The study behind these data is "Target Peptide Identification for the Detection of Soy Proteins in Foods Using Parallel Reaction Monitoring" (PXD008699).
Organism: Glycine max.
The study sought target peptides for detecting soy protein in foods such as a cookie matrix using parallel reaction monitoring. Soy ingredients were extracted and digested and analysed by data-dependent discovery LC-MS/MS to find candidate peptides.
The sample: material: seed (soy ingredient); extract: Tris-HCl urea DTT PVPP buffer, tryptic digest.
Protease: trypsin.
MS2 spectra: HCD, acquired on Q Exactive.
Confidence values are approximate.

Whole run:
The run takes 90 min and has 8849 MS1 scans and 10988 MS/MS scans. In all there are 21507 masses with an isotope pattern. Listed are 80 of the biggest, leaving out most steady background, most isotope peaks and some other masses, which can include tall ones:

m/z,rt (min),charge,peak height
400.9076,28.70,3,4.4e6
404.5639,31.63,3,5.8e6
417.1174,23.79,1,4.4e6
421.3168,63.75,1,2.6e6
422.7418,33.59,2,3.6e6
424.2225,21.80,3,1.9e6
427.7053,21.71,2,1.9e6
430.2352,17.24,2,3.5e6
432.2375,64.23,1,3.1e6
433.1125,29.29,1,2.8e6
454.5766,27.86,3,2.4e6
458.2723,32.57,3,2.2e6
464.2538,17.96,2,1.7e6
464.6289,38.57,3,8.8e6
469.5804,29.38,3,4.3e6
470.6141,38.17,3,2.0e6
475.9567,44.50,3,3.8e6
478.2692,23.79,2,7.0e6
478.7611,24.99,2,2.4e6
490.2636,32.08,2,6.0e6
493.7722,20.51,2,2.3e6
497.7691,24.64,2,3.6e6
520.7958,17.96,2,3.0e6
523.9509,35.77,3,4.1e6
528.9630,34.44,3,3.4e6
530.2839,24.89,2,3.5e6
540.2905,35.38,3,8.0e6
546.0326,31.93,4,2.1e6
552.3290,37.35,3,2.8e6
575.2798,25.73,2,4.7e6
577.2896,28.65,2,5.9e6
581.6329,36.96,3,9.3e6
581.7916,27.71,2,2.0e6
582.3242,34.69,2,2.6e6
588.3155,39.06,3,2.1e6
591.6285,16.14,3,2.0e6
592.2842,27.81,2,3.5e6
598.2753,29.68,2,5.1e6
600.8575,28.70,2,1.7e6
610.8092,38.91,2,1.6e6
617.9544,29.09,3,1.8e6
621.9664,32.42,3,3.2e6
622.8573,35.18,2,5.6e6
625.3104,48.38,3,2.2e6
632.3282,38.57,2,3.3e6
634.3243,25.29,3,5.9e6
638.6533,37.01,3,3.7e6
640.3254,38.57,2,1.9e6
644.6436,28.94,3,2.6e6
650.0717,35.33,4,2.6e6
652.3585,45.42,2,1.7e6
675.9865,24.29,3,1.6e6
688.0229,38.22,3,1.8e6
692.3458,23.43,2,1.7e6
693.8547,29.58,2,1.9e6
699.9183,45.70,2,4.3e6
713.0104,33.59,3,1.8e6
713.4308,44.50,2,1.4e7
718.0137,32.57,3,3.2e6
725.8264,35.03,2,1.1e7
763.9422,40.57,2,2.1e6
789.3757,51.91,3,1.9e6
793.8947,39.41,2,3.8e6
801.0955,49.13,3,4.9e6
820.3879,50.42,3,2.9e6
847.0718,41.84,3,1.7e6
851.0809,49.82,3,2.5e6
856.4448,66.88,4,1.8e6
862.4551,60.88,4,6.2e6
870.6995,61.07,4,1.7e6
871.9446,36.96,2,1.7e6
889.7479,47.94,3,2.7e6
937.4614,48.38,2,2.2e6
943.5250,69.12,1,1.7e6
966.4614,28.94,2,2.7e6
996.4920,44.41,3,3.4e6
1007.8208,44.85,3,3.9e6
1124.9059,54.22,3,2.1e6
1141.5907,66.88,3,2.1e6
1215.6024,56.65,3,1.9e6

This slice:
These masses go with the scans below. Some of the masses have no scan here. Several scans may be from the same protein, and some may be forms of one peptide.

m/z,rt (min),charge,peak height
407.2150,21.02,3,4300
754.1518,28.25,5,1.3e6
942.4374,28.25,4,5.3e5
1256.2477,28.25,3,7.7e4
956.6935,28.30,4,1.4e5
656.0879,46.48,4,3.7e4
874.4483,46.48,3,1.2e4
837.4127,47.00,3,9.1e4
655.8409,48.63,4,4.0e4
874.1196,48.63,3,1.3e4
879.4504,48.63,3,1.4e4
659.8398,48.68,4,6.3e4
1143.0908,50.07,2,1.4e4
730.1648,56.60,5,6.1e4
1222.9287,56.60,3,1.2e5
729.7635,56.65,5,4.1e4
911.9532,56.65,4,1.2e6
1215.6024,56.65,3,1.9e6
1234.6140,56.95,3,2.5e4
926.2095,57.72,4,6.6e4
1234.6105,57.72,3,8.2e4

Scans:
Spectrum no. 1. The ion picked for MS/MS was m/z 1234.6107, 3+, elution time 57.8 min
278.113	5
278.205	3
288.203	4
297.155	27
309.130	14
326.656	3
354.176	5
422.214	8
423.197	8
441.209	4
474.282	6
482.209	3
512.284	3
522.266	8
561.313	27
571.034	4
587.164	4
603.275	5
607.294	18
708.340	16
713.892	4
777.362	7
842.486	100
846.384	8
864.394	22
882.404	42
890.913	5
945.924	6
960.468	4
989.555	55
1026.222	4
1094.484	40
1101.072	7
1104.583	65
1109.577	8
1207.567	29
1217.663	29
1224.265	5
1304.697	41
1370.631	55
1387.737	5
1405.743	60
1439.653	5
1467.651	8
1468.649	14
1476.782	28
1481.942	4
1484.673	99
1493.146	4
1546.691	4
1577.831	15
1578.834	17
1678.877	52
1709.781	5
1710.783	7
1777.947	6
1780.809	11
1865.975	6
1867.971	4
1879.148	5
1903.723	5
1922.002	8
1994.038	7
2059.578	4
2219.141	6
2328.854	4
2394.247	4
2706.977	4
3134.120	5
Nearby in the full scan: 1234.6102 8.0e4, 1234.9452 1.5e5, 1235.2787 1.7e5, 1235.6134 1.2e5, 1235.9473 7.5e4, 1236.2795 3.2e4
Peak annotations:
- internal-YN, 278.11
- y2, 288.20
- internal-PQA, 297.16
- b2, 309.13
- internal-PQAG, 354.18
- b3, 422.21
- internal-PQAGS, 441.21
- y3, 474.28
- y4, 561.31
- internal-PDIYN, 603.28
- b5, 607.29
- b6, 708.34
- b7-H2O, 777.36
- y7, 842.49
- b15-H2O++, 846.38
- b8-H2O, 864.39
- b8, 882.40
- b16++, 890.91
- y8, 989.56
- b10, 1094.48
- y21-NH3++, 1101.07
- y9, 1104.58
- y21++, 1109.58
- b11, 1207.57
- y10, 1217.66
- y11, 1304.70
- b12, 1370.63
- y12-H2O, 1387.74
- y12, 1405.74
- b13-NH3, 1467.65
- b13-NH3 isotope, 1468.65
- y13, 1476.78
- b13, 1484.67
- y14, 1577.83
- y14 isotope, 1578.83
- y15, 1678.88
- b15, 1709.78
- b15 isotope, 1710.78
- y16, 1777.95
- b16, 1780.81
- y18, 1922.00
Best candidate: H[Carbamidomethyl]NIGQTSSPDIYNPQAGSVTTATSLDFPALSWLR - tentative; alternatively [Carbamidomethyl]-HNIGQTSSPDIYNPQAGSVTTATSLDFPALSWLR - doubtful

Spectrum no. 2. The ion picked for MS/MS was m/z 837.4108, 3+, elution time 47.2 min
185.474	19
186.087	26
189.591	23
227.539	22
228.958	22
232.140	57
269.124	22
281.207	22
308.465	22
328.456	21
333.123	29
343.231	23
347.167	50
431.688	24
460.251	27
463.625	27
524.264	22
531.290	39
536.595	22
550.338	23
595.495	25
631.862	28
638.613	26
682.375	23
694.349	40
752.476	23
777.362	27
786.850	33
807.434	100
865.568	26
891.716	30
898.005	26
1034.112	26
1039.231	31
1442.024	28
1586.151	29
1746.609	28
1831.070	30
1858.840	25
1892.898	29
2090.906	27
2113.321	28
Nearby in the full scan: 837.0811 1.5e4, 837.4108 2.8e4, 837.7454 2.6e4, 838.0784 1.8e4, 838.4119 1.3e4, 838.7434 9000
Peak annotations:
- b2, 186.09
- y2, 232.14
- b3-CH4SO, 269.12
- b3, 333.12
- y3, 347.17
- y4, 460.25
- y5, 531.29
- y6, 694.35
- b14-H2O++, 786.85
- y7, 807.43
Best candidate: NAM[Oxidation]FVPHYNLN[Deamidated]ANSIIYALN[Deamidated]GR - doubtful; alternatively NAM[Oxidation]FVPHYN[Deamidated]LNANSIIYALN[Deamidated]GR - doubtful; alternatively NAM[Oxidation]FVPHYNLNAN[Deamidated]SIIYALN[Deamidated]GR - doubtful; alternatively NAM[Oxidation]FVPHYNLNANSIIYALN[Deamidated]GR with an M+1 precursor - doubtful

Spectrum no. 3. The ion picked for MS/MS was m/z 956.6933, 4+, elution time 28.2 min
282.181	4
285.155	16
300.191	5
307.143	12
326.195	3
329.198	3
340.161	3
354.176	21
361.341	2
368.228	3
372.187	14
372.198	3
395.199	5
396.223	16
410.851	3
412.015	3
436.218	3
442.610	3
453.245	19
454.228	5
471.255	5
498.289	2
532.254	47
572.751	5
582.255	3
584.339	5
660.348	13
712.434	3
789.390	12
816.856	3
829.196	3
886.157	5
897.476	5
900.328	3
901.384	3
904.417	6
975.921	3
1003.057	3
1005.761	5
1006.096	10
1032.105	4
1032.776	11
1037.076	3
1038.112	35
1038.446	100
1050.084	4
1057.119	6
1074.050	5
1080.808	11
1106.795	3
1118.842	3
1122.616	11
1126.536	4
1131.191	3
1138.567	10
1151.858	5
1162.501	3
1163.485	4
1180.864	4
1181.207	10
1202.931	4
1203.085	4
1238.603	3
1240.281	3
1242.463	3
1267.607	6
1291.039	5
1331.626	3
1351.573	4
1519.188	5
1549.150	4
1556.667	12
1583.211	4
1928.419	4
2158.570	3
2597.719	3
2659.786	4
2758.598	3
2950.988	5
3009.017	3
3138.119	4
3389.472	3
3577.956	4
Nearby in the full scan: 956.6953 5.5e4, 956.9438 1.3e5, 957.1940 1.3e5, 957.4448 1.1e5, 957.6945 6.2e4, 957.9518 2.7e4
Peak annotations:
- internal-LSV-H2O, 282.18
- b3, 285.16
- internal-LSV, 300.19
- y2, 307.14
- b4-H2O, 354.18
- b4, 372.19
- y6++, 395.20
- b5-H2O, 453.25
- b5, 471.26
- y4, 532.25
- y9-H2O++, 572.75
- b6, 584.34
- y5, 660.35
- b7, 712.43
- y6, 789.39
- y21+++, 901.38
- y7, 904.42
- y24+++, 1005.76
- y24+++ isotope, 1006.10
- y25+++, 1038.11
- y25+++ isotope, 1038.45
- y26+++, 1080.81
- b11, 1122.62
- y9, 1162.50
- b23++, 1331.63
- y21++, 1351.57
- y25++, 1556.67
Best candidate: [Carbamidomethyl]-GGLSVIKPPTDEQQQRPQEEEEEEEDEKPQC[Carbamidomethyl]K - tentative

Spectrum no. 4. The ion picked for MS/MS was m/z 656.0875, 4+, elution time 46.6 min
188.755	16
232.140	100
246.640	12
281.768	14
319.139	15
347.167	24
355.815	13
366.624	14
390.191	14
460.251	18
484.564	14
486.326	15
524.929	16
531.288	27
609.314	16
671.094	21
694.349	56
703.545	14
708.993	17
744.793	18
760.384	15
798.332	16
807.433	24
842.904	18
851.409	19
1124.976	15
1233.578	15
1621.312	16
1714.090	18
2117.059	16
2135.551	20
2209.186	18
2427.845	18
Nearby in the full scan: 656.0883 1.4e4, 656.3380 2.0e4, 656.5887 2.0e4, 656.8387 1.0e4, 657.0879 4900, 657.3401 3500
Peak annotations:
- y2, 232.14
- y3, 347.17
- y4, 460.25
- y5, 531.29
- y6, 694.35
- y7, 807.43
- b15-NH3++, 842.90
- b15++, 851.41
Best candidate: KNAMFVPHYNLNANSIIYALN[Deamidated]GR - fairly confident

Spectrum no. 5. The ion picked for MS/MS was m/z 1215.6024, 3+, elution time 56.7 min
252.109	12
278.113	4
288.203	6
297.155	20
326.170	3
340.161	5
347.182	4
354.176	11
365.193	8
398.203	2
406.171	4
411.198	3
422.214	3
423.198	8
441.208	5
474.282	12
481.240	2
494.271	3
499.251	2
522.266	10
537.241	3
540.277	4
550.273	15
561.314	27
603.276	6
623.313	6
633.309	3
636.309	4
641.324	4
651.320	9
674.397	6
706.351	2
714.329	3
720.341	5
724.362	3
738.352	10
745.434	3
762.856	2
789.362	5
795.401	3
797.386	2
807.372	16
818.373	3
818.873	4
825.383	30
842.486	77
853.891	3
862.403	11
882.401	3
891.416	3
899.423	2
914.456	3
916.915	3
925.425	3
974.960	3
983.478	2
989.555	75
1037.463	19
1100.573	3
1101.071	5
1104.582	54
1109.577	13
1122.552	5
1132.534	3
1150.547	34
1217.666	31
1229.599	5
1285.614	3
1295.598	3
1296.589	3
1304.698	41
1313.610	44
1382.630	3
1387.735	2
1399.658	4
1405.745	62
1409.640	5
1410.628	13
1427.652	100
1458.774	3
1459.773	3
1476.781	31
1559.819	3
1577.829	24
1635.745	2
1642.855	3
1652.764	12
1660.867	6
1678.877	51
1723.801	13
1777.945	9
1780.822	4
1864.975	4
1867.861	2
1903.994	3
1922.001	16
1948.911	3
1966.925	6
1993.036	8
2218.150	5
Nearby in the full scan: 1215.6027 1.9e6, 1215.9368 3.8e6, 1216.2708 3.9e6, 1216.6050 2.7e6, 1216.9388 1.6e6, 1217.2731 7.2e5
Peak annotations:
- b2, 252.11
- internal-YN, 278.11
- y2, 288.20
- internal-PQA, 297.16
- internal-PDI, 326.17
- internal-NPQ, 340.16
- b3-H2O, 347.18
- internal-PQAG, 354.18
- b3, 365.19
- internal-NPQA, 411.20
- b4, 422.21
- internal-PQAGS, 441.21
- y3, 474.28
- internal-PQAGSV, 540.28
- b5, 550.27
- y4, 561.31
- internal-PDIYN, 603.28
- b6-H2O, 633.31
- b6, 651.32
- y5, 674.40
- b13++, 714.33
- b7-H2O, 720.34
- b7, 738.35
- y6, 745.43
- b14++, 762.86
- a8, 797.39
- b8-H2O, 807.37
- b15-NH3++, 818.37
- b15-NH3++ isotope, 818.87
- b8, 825.38
- y7, 842.49
- b16-NH3++, 853.89
- b16++, 862.40
- b17-NH3++, 882.40
- b18-H2O++, 925.43
- b19-H2O++, 974.96
- y8, 989.56
- b10, 1037.46
- y21-H2O++, 1100.57
- y21-NH3++, 1101.07
- y9, 1104.58
- y21++, 1109.58
- a11, 1122.55
- b11-H2O, 1132.53
- b11, 1150.55
- y10, 1217.67
- a12, 1285.61
- b12-H2O, 1295.60
- b12-NH3, 1296.59
- y11, 1304.70
- b12, 1313.61
- y12-H2O, 1387.74
- a13, 1399.66
- y12, 1405.75
- b13-H2O, 1409.64
- b13-NH3, 1410.63
- b13, 1427.65
- y13-H2O, 1458.77
- y13-H2O isotope, 1459.77
- y13, 1476.78
- y14-H2O, 1559.82
- y14, 1577.83
- b15-NH3, 1635.75
- b15, 1652.76
- y15-H2O, 1660.87
- y15, 1678.88
- b16, 1723.80
- y16, 1777.95
- b17, 1780.82
- y17, 1864.98
- b18, 1867.86
- y18-H2O, 1903.99
- y18, 1922.00
- b19-H2O, 1948.91
- b19, 1966.93
- y19, 1993.04
- y21, 2218.15
Best candidate: HNIGQTSSPDIYNPQAGSVTTATSLDFPALSWLR - confident

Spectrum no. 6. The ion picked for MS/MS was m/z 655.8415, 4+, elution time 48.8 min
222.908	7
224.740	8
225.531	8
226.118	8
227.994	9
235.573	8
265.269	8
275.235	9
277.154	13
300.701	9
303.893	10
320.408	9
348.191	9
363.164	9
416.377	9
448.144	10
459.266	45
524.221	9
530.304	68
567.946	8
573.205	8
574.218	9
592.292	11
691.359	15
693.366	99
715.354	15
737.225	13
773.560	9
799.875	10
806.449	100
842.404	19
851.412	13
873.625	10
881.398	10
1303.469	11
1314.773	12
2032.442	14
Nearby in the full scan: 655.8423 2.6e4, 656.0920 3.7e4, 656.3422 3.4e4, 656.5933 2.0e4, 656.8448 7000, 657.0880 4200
Relative to scan 4, this peptide measures about 0.98 Da lighter. Shared peaks include scan 4's b15++. Shifted by that mass: scan 4's y4 to 459.27, y5 to 530.30, y6 to 693.37, y7 to 806.45.
Peak annotations:
- b2-NH3, 226.12
- internal-IY, 277.15
- internal-IYA, 348.19
- y4, 459.27
- y5, 530.30
- b15+++, 567.95
- b5, 592.29
- b6, 691.36
- y6, 693.37
- b12++, 715.35
- y7, 806.45
- b15-H2O++, 842.40
- b15++, 851.41
Best candidate: KNAMFVPHYNLNANSIIYALNGR - fairly confident

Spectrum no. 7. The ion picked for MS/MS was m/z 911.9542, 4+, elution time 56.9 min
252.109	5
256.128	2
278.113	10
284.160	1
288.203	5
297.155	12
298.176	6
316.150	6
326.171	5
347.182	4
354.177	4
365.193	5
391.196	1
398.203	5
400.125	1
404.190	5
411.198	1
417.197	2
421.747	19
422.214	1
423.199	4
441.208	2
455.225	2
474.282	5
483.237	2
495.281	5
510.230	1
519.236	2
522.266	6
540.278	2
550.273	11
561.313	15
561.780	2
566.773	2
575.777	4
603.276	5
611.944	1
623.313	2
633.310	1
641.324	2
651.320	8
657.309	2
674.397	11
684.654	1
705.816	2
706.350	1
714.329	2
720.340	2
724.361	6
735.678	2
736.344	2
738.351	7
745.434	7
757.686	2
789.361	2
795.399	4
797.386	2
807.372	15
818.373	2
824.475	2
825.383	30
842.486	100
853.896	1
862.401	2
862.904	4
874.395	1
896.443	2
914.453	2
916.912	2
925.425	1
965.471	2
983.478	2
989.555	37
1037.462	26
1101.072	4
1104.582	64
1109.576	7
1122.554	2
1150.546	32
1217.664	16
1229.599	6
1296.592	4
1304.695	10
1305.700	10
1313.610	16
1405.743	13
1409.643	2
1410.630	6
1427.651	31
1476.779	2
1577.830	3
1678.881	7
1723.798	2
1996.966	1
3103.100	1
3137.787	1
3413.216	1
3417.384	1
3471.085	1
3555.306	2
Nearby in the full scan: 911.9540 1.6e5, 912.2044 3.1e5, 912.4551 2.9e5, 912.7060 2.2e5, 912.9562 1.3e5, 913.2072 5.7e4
The same neutral mass as scan 5, at another charge and at about the same time. The peaks in common include scan 5's y9, y10, y11, y12, y13, y14, y15 and y21++.
Peak annotations:
- b2, 252.11
- internal-YN, 278.11
- y2, 288.20
- internal-PQA, 297.16
- internal-SLD, 316.15
- internal-PDI, 326.17
- b3-H2O, 347.18
- internal-PQAG, 354.18
- b3, 365.19
- internal-IYN, 391.20
- b8-H2O++, 404.19
- internal-NPQA, 411.20
- internal-TSLD, 417.20
- y7++, 421.75
- b4, 422.21
- internal-PQAGS, 441.21
- y3, 474.28
- y8++, 495.28
- b10-H2O++, 510.23
- b10++, 519.24
- internal-PQAGSV, 540.28
- b5, 550.27
- y4, 561.31
- b11-H2O++, 566.77
- b11++, 575.78
- internal-PDIYN, 603.28
- b6-H2O, 633.31
- b6, 651.32
- b12++, 657.31
- y5, 674.40
- b13-NH3++, 705.82
- b13++, 714.33
- b7-H2O, 720.34
- b7, 738.35
- y6, 745.43
- a8, 797.39
- b8-H2O, 807.37
- b15-NH3++, 818.37
- y7-H2O, 824.48
- b8, 825.38
- y7, 842.49
- b16-NH3++, 853.90
- b16++, 862.40
- b16++ isotope, 862.90
- b18-H2O++, 925.43
- y8, 989.56
- b10, 1037.46
- y21-NH3++, 1101.07
- y9, 1104.58
- y21++, 1109.58
- a11, 1122.55
- b11, 1150.55
- y10, 1217.66
- b12-NH3, 1296.59
- y11, 1304.70
- y11 isotope, 1305.70
- b12, 1313.61
- y12, 1405.74
- b13-H2O, 1409.64
- b13-NH3, 1410.63
- b13, 1427.65
- y13, 1476.78
- y14, 1577.83
- y15, 1678.88
- b16, 1723.80
Best candidate: HNIGQTSSPDIYNPQAGSVTTATSLDFPALSWLR - confident

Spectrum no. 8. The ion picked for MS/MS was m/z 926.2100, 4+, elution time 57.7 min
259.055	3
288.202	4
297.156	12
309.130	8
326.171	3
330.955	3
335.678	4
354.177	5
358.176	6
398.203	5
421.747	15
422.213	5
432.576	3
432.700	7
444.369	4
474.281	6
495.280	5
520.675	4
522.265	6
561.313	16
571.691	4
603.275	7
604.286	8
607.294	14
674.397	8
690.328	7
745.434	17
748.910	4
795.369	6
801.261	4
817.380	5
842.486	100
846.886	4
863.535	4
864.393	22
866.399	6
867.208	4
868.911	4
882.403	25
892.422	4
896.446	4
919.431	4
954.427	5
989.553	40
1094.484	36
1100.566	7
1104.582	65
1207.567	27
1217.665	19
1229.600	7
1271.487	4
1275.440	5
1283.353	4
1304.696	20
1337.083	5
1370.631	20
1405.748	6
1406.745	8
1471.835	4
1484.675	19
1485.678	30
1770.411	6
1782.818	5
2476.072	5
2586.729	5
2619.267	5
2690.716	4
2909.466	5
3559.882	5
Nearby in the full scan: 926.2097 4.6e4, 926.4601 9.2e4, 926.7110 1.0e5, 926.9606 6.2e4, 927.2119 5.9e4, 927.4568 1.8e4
Peak annotations:
- y2, 288.20
- internal-PQA, 297.16
- b2, 309.13
- internal-PDI, 326.17
- internal-PQAG, 354.18
- y7++, 421.75
- b3, 422.21
- b8-H2O++, 432.70
- y3, 474.28
- y8++, 495.28
- y4, 561.31
- internal-PDIYN, 603.28
- b11++, 604.29
- b5, 607.29
- y5, 674.40
- b6-H2O, 690.33
- y6, 745.43
- b7, 795.37
- y7, 842.49
- b15-NH3++, 846.89
- b8-H2O, 864.39
- b8, 882.40
- b17++, 919.43
- b18-NH3++, 954.43
- y8, 989.55
- b10, 1094.48
- y21-H2O++, 1100.57
- y9, 1104.58
- b11, 1207.57
- y10, 1217.67
- y11, 1304.70
- b12, 1370.63
- y12, 1405.75
- y12 isotope, 1406.75
- b13, 1484.68
- b13 isotope, 1485.68
Best candidate: [Carbamidomethyl]-HNIGQTSSPDIYNPQAGSVTTATSLDFPALSWLR - tentative; alternatively H[Carbamidomethyl]NIGQTSSPDIYNPQAGSVTTATSLDFPALSWLR - doubtful

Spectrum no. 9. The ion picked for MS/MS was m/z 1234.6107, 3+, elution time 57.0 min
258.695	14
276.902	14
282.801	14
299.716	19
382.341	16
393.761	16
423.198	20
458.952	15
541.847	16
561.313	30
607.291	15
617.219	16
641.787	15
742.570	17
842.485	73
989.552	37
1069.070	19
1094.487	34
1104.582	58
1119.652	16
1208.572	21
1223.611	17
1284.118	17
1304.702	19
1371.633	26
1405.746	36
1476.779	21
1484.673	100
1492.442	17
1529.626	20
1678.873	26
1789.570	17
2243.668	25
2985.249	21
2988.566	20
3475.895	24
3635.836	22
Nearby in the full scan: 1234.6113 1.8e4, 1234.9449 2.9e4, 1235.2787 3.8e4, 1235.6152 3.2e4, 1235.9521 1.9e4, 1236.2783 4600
Peak annotations:
- y4, 561.31
- b5, 607.29
- y7, 842.49
- y8, 989.55
- b10, 1094.49
- y9, 1104.58
- y11, 1304.70
- y12, 1405.75
- y13, 1476.78
- b13, 1484.67
- y15, 1678.87
Best candidate: H[Carbamidomethyl]NIGQTSSPDIYNPQAGSVTTATSLDFPALSWLR - doubtful; alternatively [Carbamidomethyl]-HNIGQTSSPDIYNPQAGSVTTATSLDFPALSWLR - doubtful

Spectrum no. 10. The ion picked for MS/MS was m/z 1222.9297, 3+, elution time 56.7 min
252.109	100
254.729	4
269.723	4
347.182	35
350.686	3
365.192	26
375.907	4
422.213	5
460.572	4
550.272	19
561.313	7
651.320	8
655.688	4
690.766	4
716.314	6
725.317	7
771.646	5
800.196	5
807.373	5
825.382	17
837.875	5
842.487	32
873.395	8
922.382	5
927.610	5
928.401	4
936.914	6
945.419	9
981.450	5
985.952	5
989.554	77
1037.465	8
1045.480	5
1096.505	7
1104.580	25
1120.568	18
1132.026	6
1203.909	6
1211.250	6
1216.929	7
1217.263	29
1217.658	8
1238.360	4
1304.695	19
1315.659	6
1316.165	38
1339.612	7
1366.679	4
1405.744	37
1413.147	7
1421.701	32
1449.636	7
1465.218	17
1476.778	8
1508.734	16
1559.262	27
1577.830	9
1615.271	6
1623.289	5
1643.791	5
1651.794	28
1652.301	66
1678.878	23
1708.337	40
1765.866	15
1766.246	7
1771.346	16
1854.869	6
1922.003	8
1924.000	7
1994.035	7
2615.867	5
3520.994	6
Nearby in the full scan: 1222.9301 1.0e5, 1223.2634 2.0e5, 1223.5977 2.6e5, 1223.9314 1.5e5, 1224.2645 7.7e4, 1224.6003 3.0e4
Peak annotations: none
Best candidate: no peptide assigned

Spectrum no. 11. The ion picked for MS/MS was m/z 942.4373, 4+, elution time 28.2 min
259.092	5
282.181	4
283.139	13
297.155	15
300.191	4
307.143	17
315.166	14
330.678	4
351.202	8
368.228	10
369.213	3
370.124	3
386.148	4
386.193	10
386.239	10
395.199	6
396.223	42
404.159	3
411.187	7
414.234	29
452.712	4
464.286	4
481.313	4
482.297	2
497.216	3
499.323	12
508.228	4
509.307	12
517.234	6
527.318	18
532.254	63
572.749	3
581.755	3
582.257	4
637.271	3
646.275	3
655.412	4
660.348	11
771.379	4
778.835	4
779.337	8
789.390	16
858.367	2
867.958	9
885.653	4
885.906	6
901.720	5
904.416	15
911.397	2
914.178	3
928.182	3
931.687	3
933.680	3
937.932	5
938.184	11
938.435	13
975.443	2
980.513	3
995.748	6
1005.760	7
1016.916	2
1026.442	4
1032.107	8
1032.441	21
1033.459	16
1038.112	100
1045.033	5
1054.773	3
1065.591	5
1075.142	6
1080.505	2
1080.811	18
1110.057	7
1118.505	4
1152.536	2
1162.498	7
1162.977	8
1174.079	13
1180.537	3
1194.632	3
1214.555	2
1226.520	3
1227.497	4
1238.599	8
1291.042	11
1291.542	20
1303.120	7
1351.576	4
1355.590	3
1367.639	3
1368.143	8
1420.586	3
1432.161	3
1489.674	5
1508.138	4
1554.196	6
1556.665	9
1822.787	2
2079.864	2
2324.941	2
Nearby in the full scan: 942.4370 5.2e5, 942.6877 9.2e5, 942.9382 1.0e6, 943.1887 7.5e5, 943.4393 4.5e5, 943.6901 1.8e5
Peak annotations:
- internal-EE, 259.09
- internal-LSV-H2O, 282.18
- b4-H2O, 297.16
- internal-LSV, 300.19
- y2, 307.14
- b4, 315.17
- y5++, 330.68
- internal-PQC[Carbamidomethyl], 386.15
- y6-H2O++, 386.19
- a5, 386.24
- y6++, 395.20
- b5-H2O, 396.22
- internal-PPTD, 411.19
- b5, 414.23
- y7++, 452.71
- a6, 499.32
- y8-H2O++, 508.23
- b6-H2O, 509.31
- y8++, 517.23
- b6, 527.32
- y4, 532.25
- y9-H2O++, 572.75
- y9++, 581.76
- y9++ isotope, 582.26
- y10-H2O++, 637.27
- y10++, 646.28
- b7, 655.41
- y5, 660.35
- y6-H2O, 771.38
- y6, 789.39
- y20+++, 858.37
- b16++, 867.96
- y29++++, 885.65
- y29++++ isotope, 885.91
- y7, 904.42
- y31++++, 928.18
- precursor-H2O++++, 937.93
- precursor-NH3++++, 938.18
- precursor-NH3++++ isotope, 938.44
- b18++, 980.51
- y24+++, 1005.76
- y16++, 1016.92
- y8, 1033.46
- y25+++, 1038.11
- b19++, 1045.03
- b11, 1065.59
- y26+++, 1080.81
- y27+++, 1118.51
- y9, 1162.50
- b21++, 1174.08
- y29+++, 1180.54
- b12, 1194.63
- b22++, 1238.60
- y10, 1291.54
- b23++, 1303.12
- y21++, 1351.58
- b24++, 1367.64
- b24++ isotope, 1368.14
- y11, 1420.59
- b25++, 1432.16
- b26++, 1489.67
- y24++, 1508.14
- b27++, 1554.20
- y25++, 1556.67
Best candidate: GGLSVIKPPTDEQQQRPQEEEEEEEDEKPQC[Carbamidomethyl]K - confident

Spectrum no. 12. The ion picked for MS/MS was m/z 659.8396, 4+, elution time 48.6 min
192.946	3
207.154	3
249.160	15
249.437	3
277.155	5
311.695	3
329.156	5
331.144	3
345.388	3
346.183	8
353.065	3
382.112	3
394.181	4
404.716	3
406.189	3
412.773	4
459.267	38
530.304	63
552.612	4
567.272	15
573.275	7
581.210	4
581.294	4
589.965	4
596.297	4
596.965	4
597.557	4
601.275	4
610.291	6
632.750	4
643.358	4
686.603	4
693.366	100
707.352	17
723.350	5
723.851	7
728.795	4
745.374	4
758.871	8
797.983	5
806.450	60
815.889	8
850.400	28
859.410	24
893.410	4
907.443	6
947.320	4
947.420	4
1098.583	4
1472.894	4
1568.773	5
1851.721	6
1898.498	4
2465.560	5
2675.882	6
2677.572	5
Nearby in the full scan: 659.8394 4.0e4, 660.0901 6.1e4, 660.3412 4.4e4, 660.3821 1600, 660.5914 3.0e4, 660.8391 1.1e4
Compared with scan 6, this peptide measures about 15.99 Da heavier. Shared peaks include that scan's y4, y5, y6 and y7. Shifted by that mass, divided by the ion's charge: scan 6's b6 to 707.35, b12++ to 723.35, b15++ to 859.41, b15+++ to 573.28.
Peak annotations:
- internal-IY-CO, 249.16
- internal-IY, 277.16
- y3-NH3, 329.16
- y3, 346.18
- internal-M[Oxidation]FV, 394.18
- y4, 459.27
- y5, 530.30
- b15+++, 573.28
- b10-NH3++, 601.28
- b6-CH4SO, 643.36
- y6, 693.37
- b6, 707.35
- b12++, 723.35
- b12++ isotope, 723.85
- b13++, 758.87
- y7, 806.45
- b14++, 815.89
- b15-H2O++, 850.40
- b15++, 859.41
- b16-NH3++, 907.44
Best candidate: KNAM[Oxidation]FVPHYNLNANSIIYALNGR - fairly confident

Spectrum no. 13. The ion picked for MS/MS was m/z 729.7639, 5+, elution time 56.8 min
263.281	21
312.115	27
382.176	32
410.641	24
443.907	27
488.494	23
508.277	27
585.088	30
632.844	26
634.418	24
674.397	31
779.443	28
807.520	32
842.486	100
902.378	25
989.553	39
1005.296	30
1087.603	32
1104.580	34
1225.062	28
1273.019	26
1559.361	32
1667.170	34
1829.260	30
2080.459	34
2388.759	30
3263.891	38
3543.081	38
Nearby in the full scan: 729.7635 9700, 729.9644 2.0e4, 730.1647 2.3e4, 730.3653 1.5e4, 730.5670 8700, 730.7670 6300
The same neutral mass as scan 5, in a different charge state and at about the same time. The peaks in common include that scan's y5, y7, y8 and y9.
Peak annotations:
- y5, 674.40
- y7, 842.49
- y8, 989.55
- y9, 1104.58
Best candidate: HNIGQTSSPDIYNPQAGSVTTATSLDFPALSWLR - tentative

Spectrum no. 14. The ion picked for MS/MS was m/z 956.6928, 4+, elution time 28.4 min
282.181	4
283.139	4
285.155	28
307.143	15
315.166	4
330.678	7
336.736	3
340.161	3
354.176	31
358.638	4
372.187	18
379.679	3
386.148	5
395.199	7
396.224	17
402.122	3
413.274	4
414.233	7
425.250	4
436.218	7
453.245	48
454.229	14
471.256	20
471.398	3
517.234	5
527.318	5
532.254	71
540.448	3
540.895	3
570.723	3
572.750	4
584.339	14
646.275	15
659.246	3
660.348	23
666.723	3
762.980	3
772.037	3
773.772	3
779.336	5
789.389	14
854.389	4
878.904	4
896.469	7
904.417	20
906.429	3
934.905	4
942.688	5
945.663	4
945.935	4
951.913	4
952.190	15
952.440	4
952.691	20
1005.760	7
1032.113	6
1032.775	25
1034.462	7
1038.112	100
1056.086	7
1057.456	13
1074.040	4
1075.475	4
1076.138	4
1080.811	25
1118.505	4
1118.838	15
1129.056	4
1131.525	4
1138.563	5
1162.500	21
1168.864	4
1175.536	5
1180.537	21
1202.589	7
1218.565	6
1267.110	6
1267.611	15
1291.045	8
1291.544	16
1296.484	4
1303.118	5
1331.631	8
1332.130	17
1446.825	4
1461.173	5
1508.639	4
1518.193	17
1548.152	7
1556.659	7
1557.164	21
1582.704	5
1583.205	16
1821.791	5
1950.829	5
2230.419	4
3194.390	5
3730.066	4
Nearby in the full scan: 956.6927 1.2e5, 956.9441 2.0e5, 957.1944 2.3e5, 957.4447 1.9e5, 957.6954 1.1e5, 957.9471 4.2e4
Relative to scan 11, this peptide measures about 57.02 Da heavier. Recurring here: scan 11's y10, y10++, y24+++, y25++, y25+++, y26+++, y27+++ and y29+++. Moved by the same mass, divided by the ion's charge: that scan's b4 to 372.19, b5 to 471.26, b6 to 584.34, b16++ to 896.47, b21++ to 1202.59.
Peak annotations:
- b3, 285.16
- y2, 307.14
- y5++, 330.68
- b4-H2O, 354.18
- b4, 372.19
- internal-PQC[Carbamidomethyl], 386.15
- y6++, 395.20
- internal-LSVI, 413.27
- b5-H2O, 453.25
- b5, 471.26
- y8++, 517.23
- y4, 532.25
- y9-H2O++, 572.75
- b6, 584.34
- y10++, 646.28
- y5, 660.35
- y6, 789.39
- b16++, 896.47
- y7, 904.42
- precursor-H2O++++, 952.19
- precursor-NH3++++, 952.44
- y24+++, 1005.76
- y25+++, 1038.11
- y26+++, 1080.81
- y27+++, 1118.51
- y27+++ isotope, 1118.84
- b20-H2O++, 1129.06
- y9, 1162.50
- y29+++, 1180.54
- b21++, 1202.59
- b22++, 1267.11
- b22++ isotope, 1267.61
- y10, 1291.54
- b23++, 1331.63
- b23++ isotope, 1332.13
- b26++, 1518.19
- y25-NH3++, 1548.15
- y25++, 1556.66
- y25++ isotope, 1557.16
- b27++, 1582.70
- b27++ isotope, 1583.21
Best candidate: [Carbamidomethyl]-GGLSVIKPPTDEQQQRPQEEEEEEEDEKPQC[Carbamidomethyl]K - leaning

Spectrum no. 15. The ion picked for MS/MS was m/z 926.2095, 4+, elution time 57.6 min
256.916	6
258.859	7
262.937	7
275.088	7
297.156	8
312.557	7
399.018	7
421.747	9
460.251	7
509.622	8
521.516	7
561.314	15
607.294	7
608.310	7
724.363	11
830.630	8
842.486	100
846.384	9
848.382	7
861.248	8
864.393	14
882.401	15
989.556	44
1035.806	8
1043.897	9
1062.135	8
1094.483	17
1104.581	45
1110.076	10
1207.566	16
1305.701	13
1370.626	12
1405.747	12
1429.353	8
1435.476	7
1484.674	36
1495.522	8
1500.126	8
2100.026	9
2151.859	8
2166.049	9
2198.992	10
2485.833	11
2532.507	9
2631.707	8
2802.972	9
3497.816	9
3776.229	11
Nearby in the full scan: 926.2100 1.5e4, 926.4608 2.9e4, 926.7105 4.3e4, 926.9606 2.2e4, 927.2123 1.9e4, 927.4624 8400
Peak annotations:
- internal-PQA, 297.16
- y7++, 421.75
- y4, 561.31
- b5, 607.29
- y7, 842.49
- b15-H2O++, 846.38
- b8-H2O, 864.39
- b8, 882.40
- y8, 989.56
- b10, 1094.48
- y9, 1104.58
- b11, 1207.57
- b12, 1370.63
- y12, 1405.75
- b13, 1484.67
Best candidate: H[Carbamidomethyl]NIGQTSSPDIYNPQAGSVTTATSLDFPALSWLR - doubtful; alternatively [Carbamidomethyl]-HNIGQTSSPDIYNPQAGSVTTATSLDFPALSWLR - doubtful

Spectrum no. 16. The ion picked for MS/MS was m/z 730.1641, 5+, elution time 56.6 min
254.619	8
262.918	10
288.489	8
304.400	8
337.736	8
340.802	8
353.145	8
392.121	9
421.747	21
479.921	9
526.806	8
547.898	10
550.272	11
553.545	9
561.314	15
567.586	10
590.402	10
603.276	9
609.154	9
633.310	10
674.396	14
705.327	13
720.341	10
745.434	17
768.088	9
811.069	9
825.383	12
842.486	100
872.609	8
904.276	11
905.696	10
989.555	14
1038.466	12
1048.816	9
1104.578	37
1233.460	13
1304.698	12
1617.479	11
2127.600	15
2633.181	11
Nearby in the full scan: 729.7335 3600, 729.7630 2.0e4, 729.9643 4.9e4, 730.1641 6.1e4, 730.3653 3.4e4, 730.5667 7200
Peak annotations:
- y7++, 421.75
- b5, 550.27
- y4, 561.31
- internal-PDIYN, 603.28
- b6-H2O, 633.31
- y5, 674.40
- b13-H2O++, 705.33
- b7-H2O, 720.34
- y6, 745.43
- b8, 825.38
- y7, 842.49
- y8, 989.56
- y9, 1104.58
- y11, 1304.70
Best candidate: HNIGQTSSPDIYNPQAGSVTTATSLDFPALSWLR with an M+2 precursor - tentative; alternatively HNIGQTSSPDIYN[Deamidated]PQAGSVTTATSLDFPALSWLR with an M+1 precursor - doubtful; alternatively HNIGQTSSPDIYNPQ[Deamidated]AGSVTTATSLDFPALSWLR with an M+1 precursor - doubtful

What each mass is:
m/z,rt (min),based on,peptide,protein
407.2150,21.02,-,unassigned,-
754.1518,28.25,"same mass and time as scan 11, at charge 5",GGLSVIKPPTDEQQQRPQEEEEEEEDEKPQC[Carbamidomethyl]K,GY1
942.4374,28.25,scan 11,GGLSVIKPPTDEQQQRPQEEEEEEEDEKPQC[Carbamidomethyl]K,GY1
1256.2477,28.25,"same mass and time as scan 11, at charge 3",GGLSVIKPPTDEQQQRPQEEEEEEEDEKPQC[Carbamidomethyl]K,GY1
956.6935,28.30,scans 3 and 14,[Carbamidomethyl]-GGLSVIKPPTDEQQQRPQEEEEEEEDEKPQC[Carbamidomethyl]K (uncertain),"GY1, if the peptide is right"
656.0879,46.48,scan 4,KNAMFVPHYNLNANSIIYALN[Deamidated]GR,GY1 (or a close relative)
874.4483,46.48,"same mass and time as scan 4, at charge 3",KNAMFVPHYNLNANSIIYALN[Deamidated]GR,GY1 (or a close relative)
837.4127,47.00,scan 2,NAM[Oxidation]FVPHYNLN[Deamidated]ANSIIYALN[Deamidated]GR (modification uncertain),GY1 (or a close relative)
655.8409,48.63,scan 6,KNAMFVPHYNLNANSIIYALNGR,GY1 (or a close relative)
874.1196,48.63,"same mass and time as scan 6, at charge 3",KNAMFVPHYNLNANSIIYALNGR,GY1 (or a close relative)
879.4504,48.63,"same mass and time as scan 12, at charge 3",KNAM[Oxidation]FVPHYNLNANSIIYALNGR,GY1 (or a close relative)
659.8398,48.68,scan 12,KNAM[Oxidation]FVPHYNLNANSIIYALNGR,GY1 (or a close relative)
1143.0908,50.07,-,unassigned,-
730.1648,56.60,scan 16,HNIGQTSSPDIYNPQAGSVTTATSLDFPALSWLR with an M+2 precursor (uncertain),GY1
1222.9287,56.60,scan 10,unassigned,-
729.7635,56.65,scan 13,HNIGQTSSPDIYNPQAGSVTTATSLDFPALSWLR (uncertain),"GY1, if the peptide is right"
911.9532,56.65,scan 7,HNIGQTSSPDIYNPQAGSVTTATSLDFPALSWLR,GY1
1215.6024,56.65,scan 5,HNIGQTSSPDIYNPQAGSVTTATSLDFPALSWLR,GY1
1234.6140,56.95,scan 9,H[Carbamidomethyl]NIGQTSSPDIYNPQAGSVTTATSLDFPALSWLR (only a guess),"GY1, if the peptide is right"
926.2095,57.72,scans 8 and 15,[Carbamidomethyl]-HNIGQTSSPDIYNPQAGSVTTATSLDFPALSWLR (only a guess),"GY1, if the peptide is right"
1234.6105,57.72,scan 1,H[Carbamidomethyl]NIGQTSSPDIYNPQAGSVTTATSLDFPALSWLR (uncertain),"GY1, if the peptide is right"

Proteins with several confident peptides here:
- Scans 2, 4, 5, 6, 7, 11, 12 and 16: 4 peptides of Glycinin G1 (GY1, P04776). These scans cover residues 260-291, 323-356 and 366-388 of its 495 residues. 2 of the peptides could also come from a close relative. Scans 1, 3, 8, 9, 13, 14 and 15 may belong here too.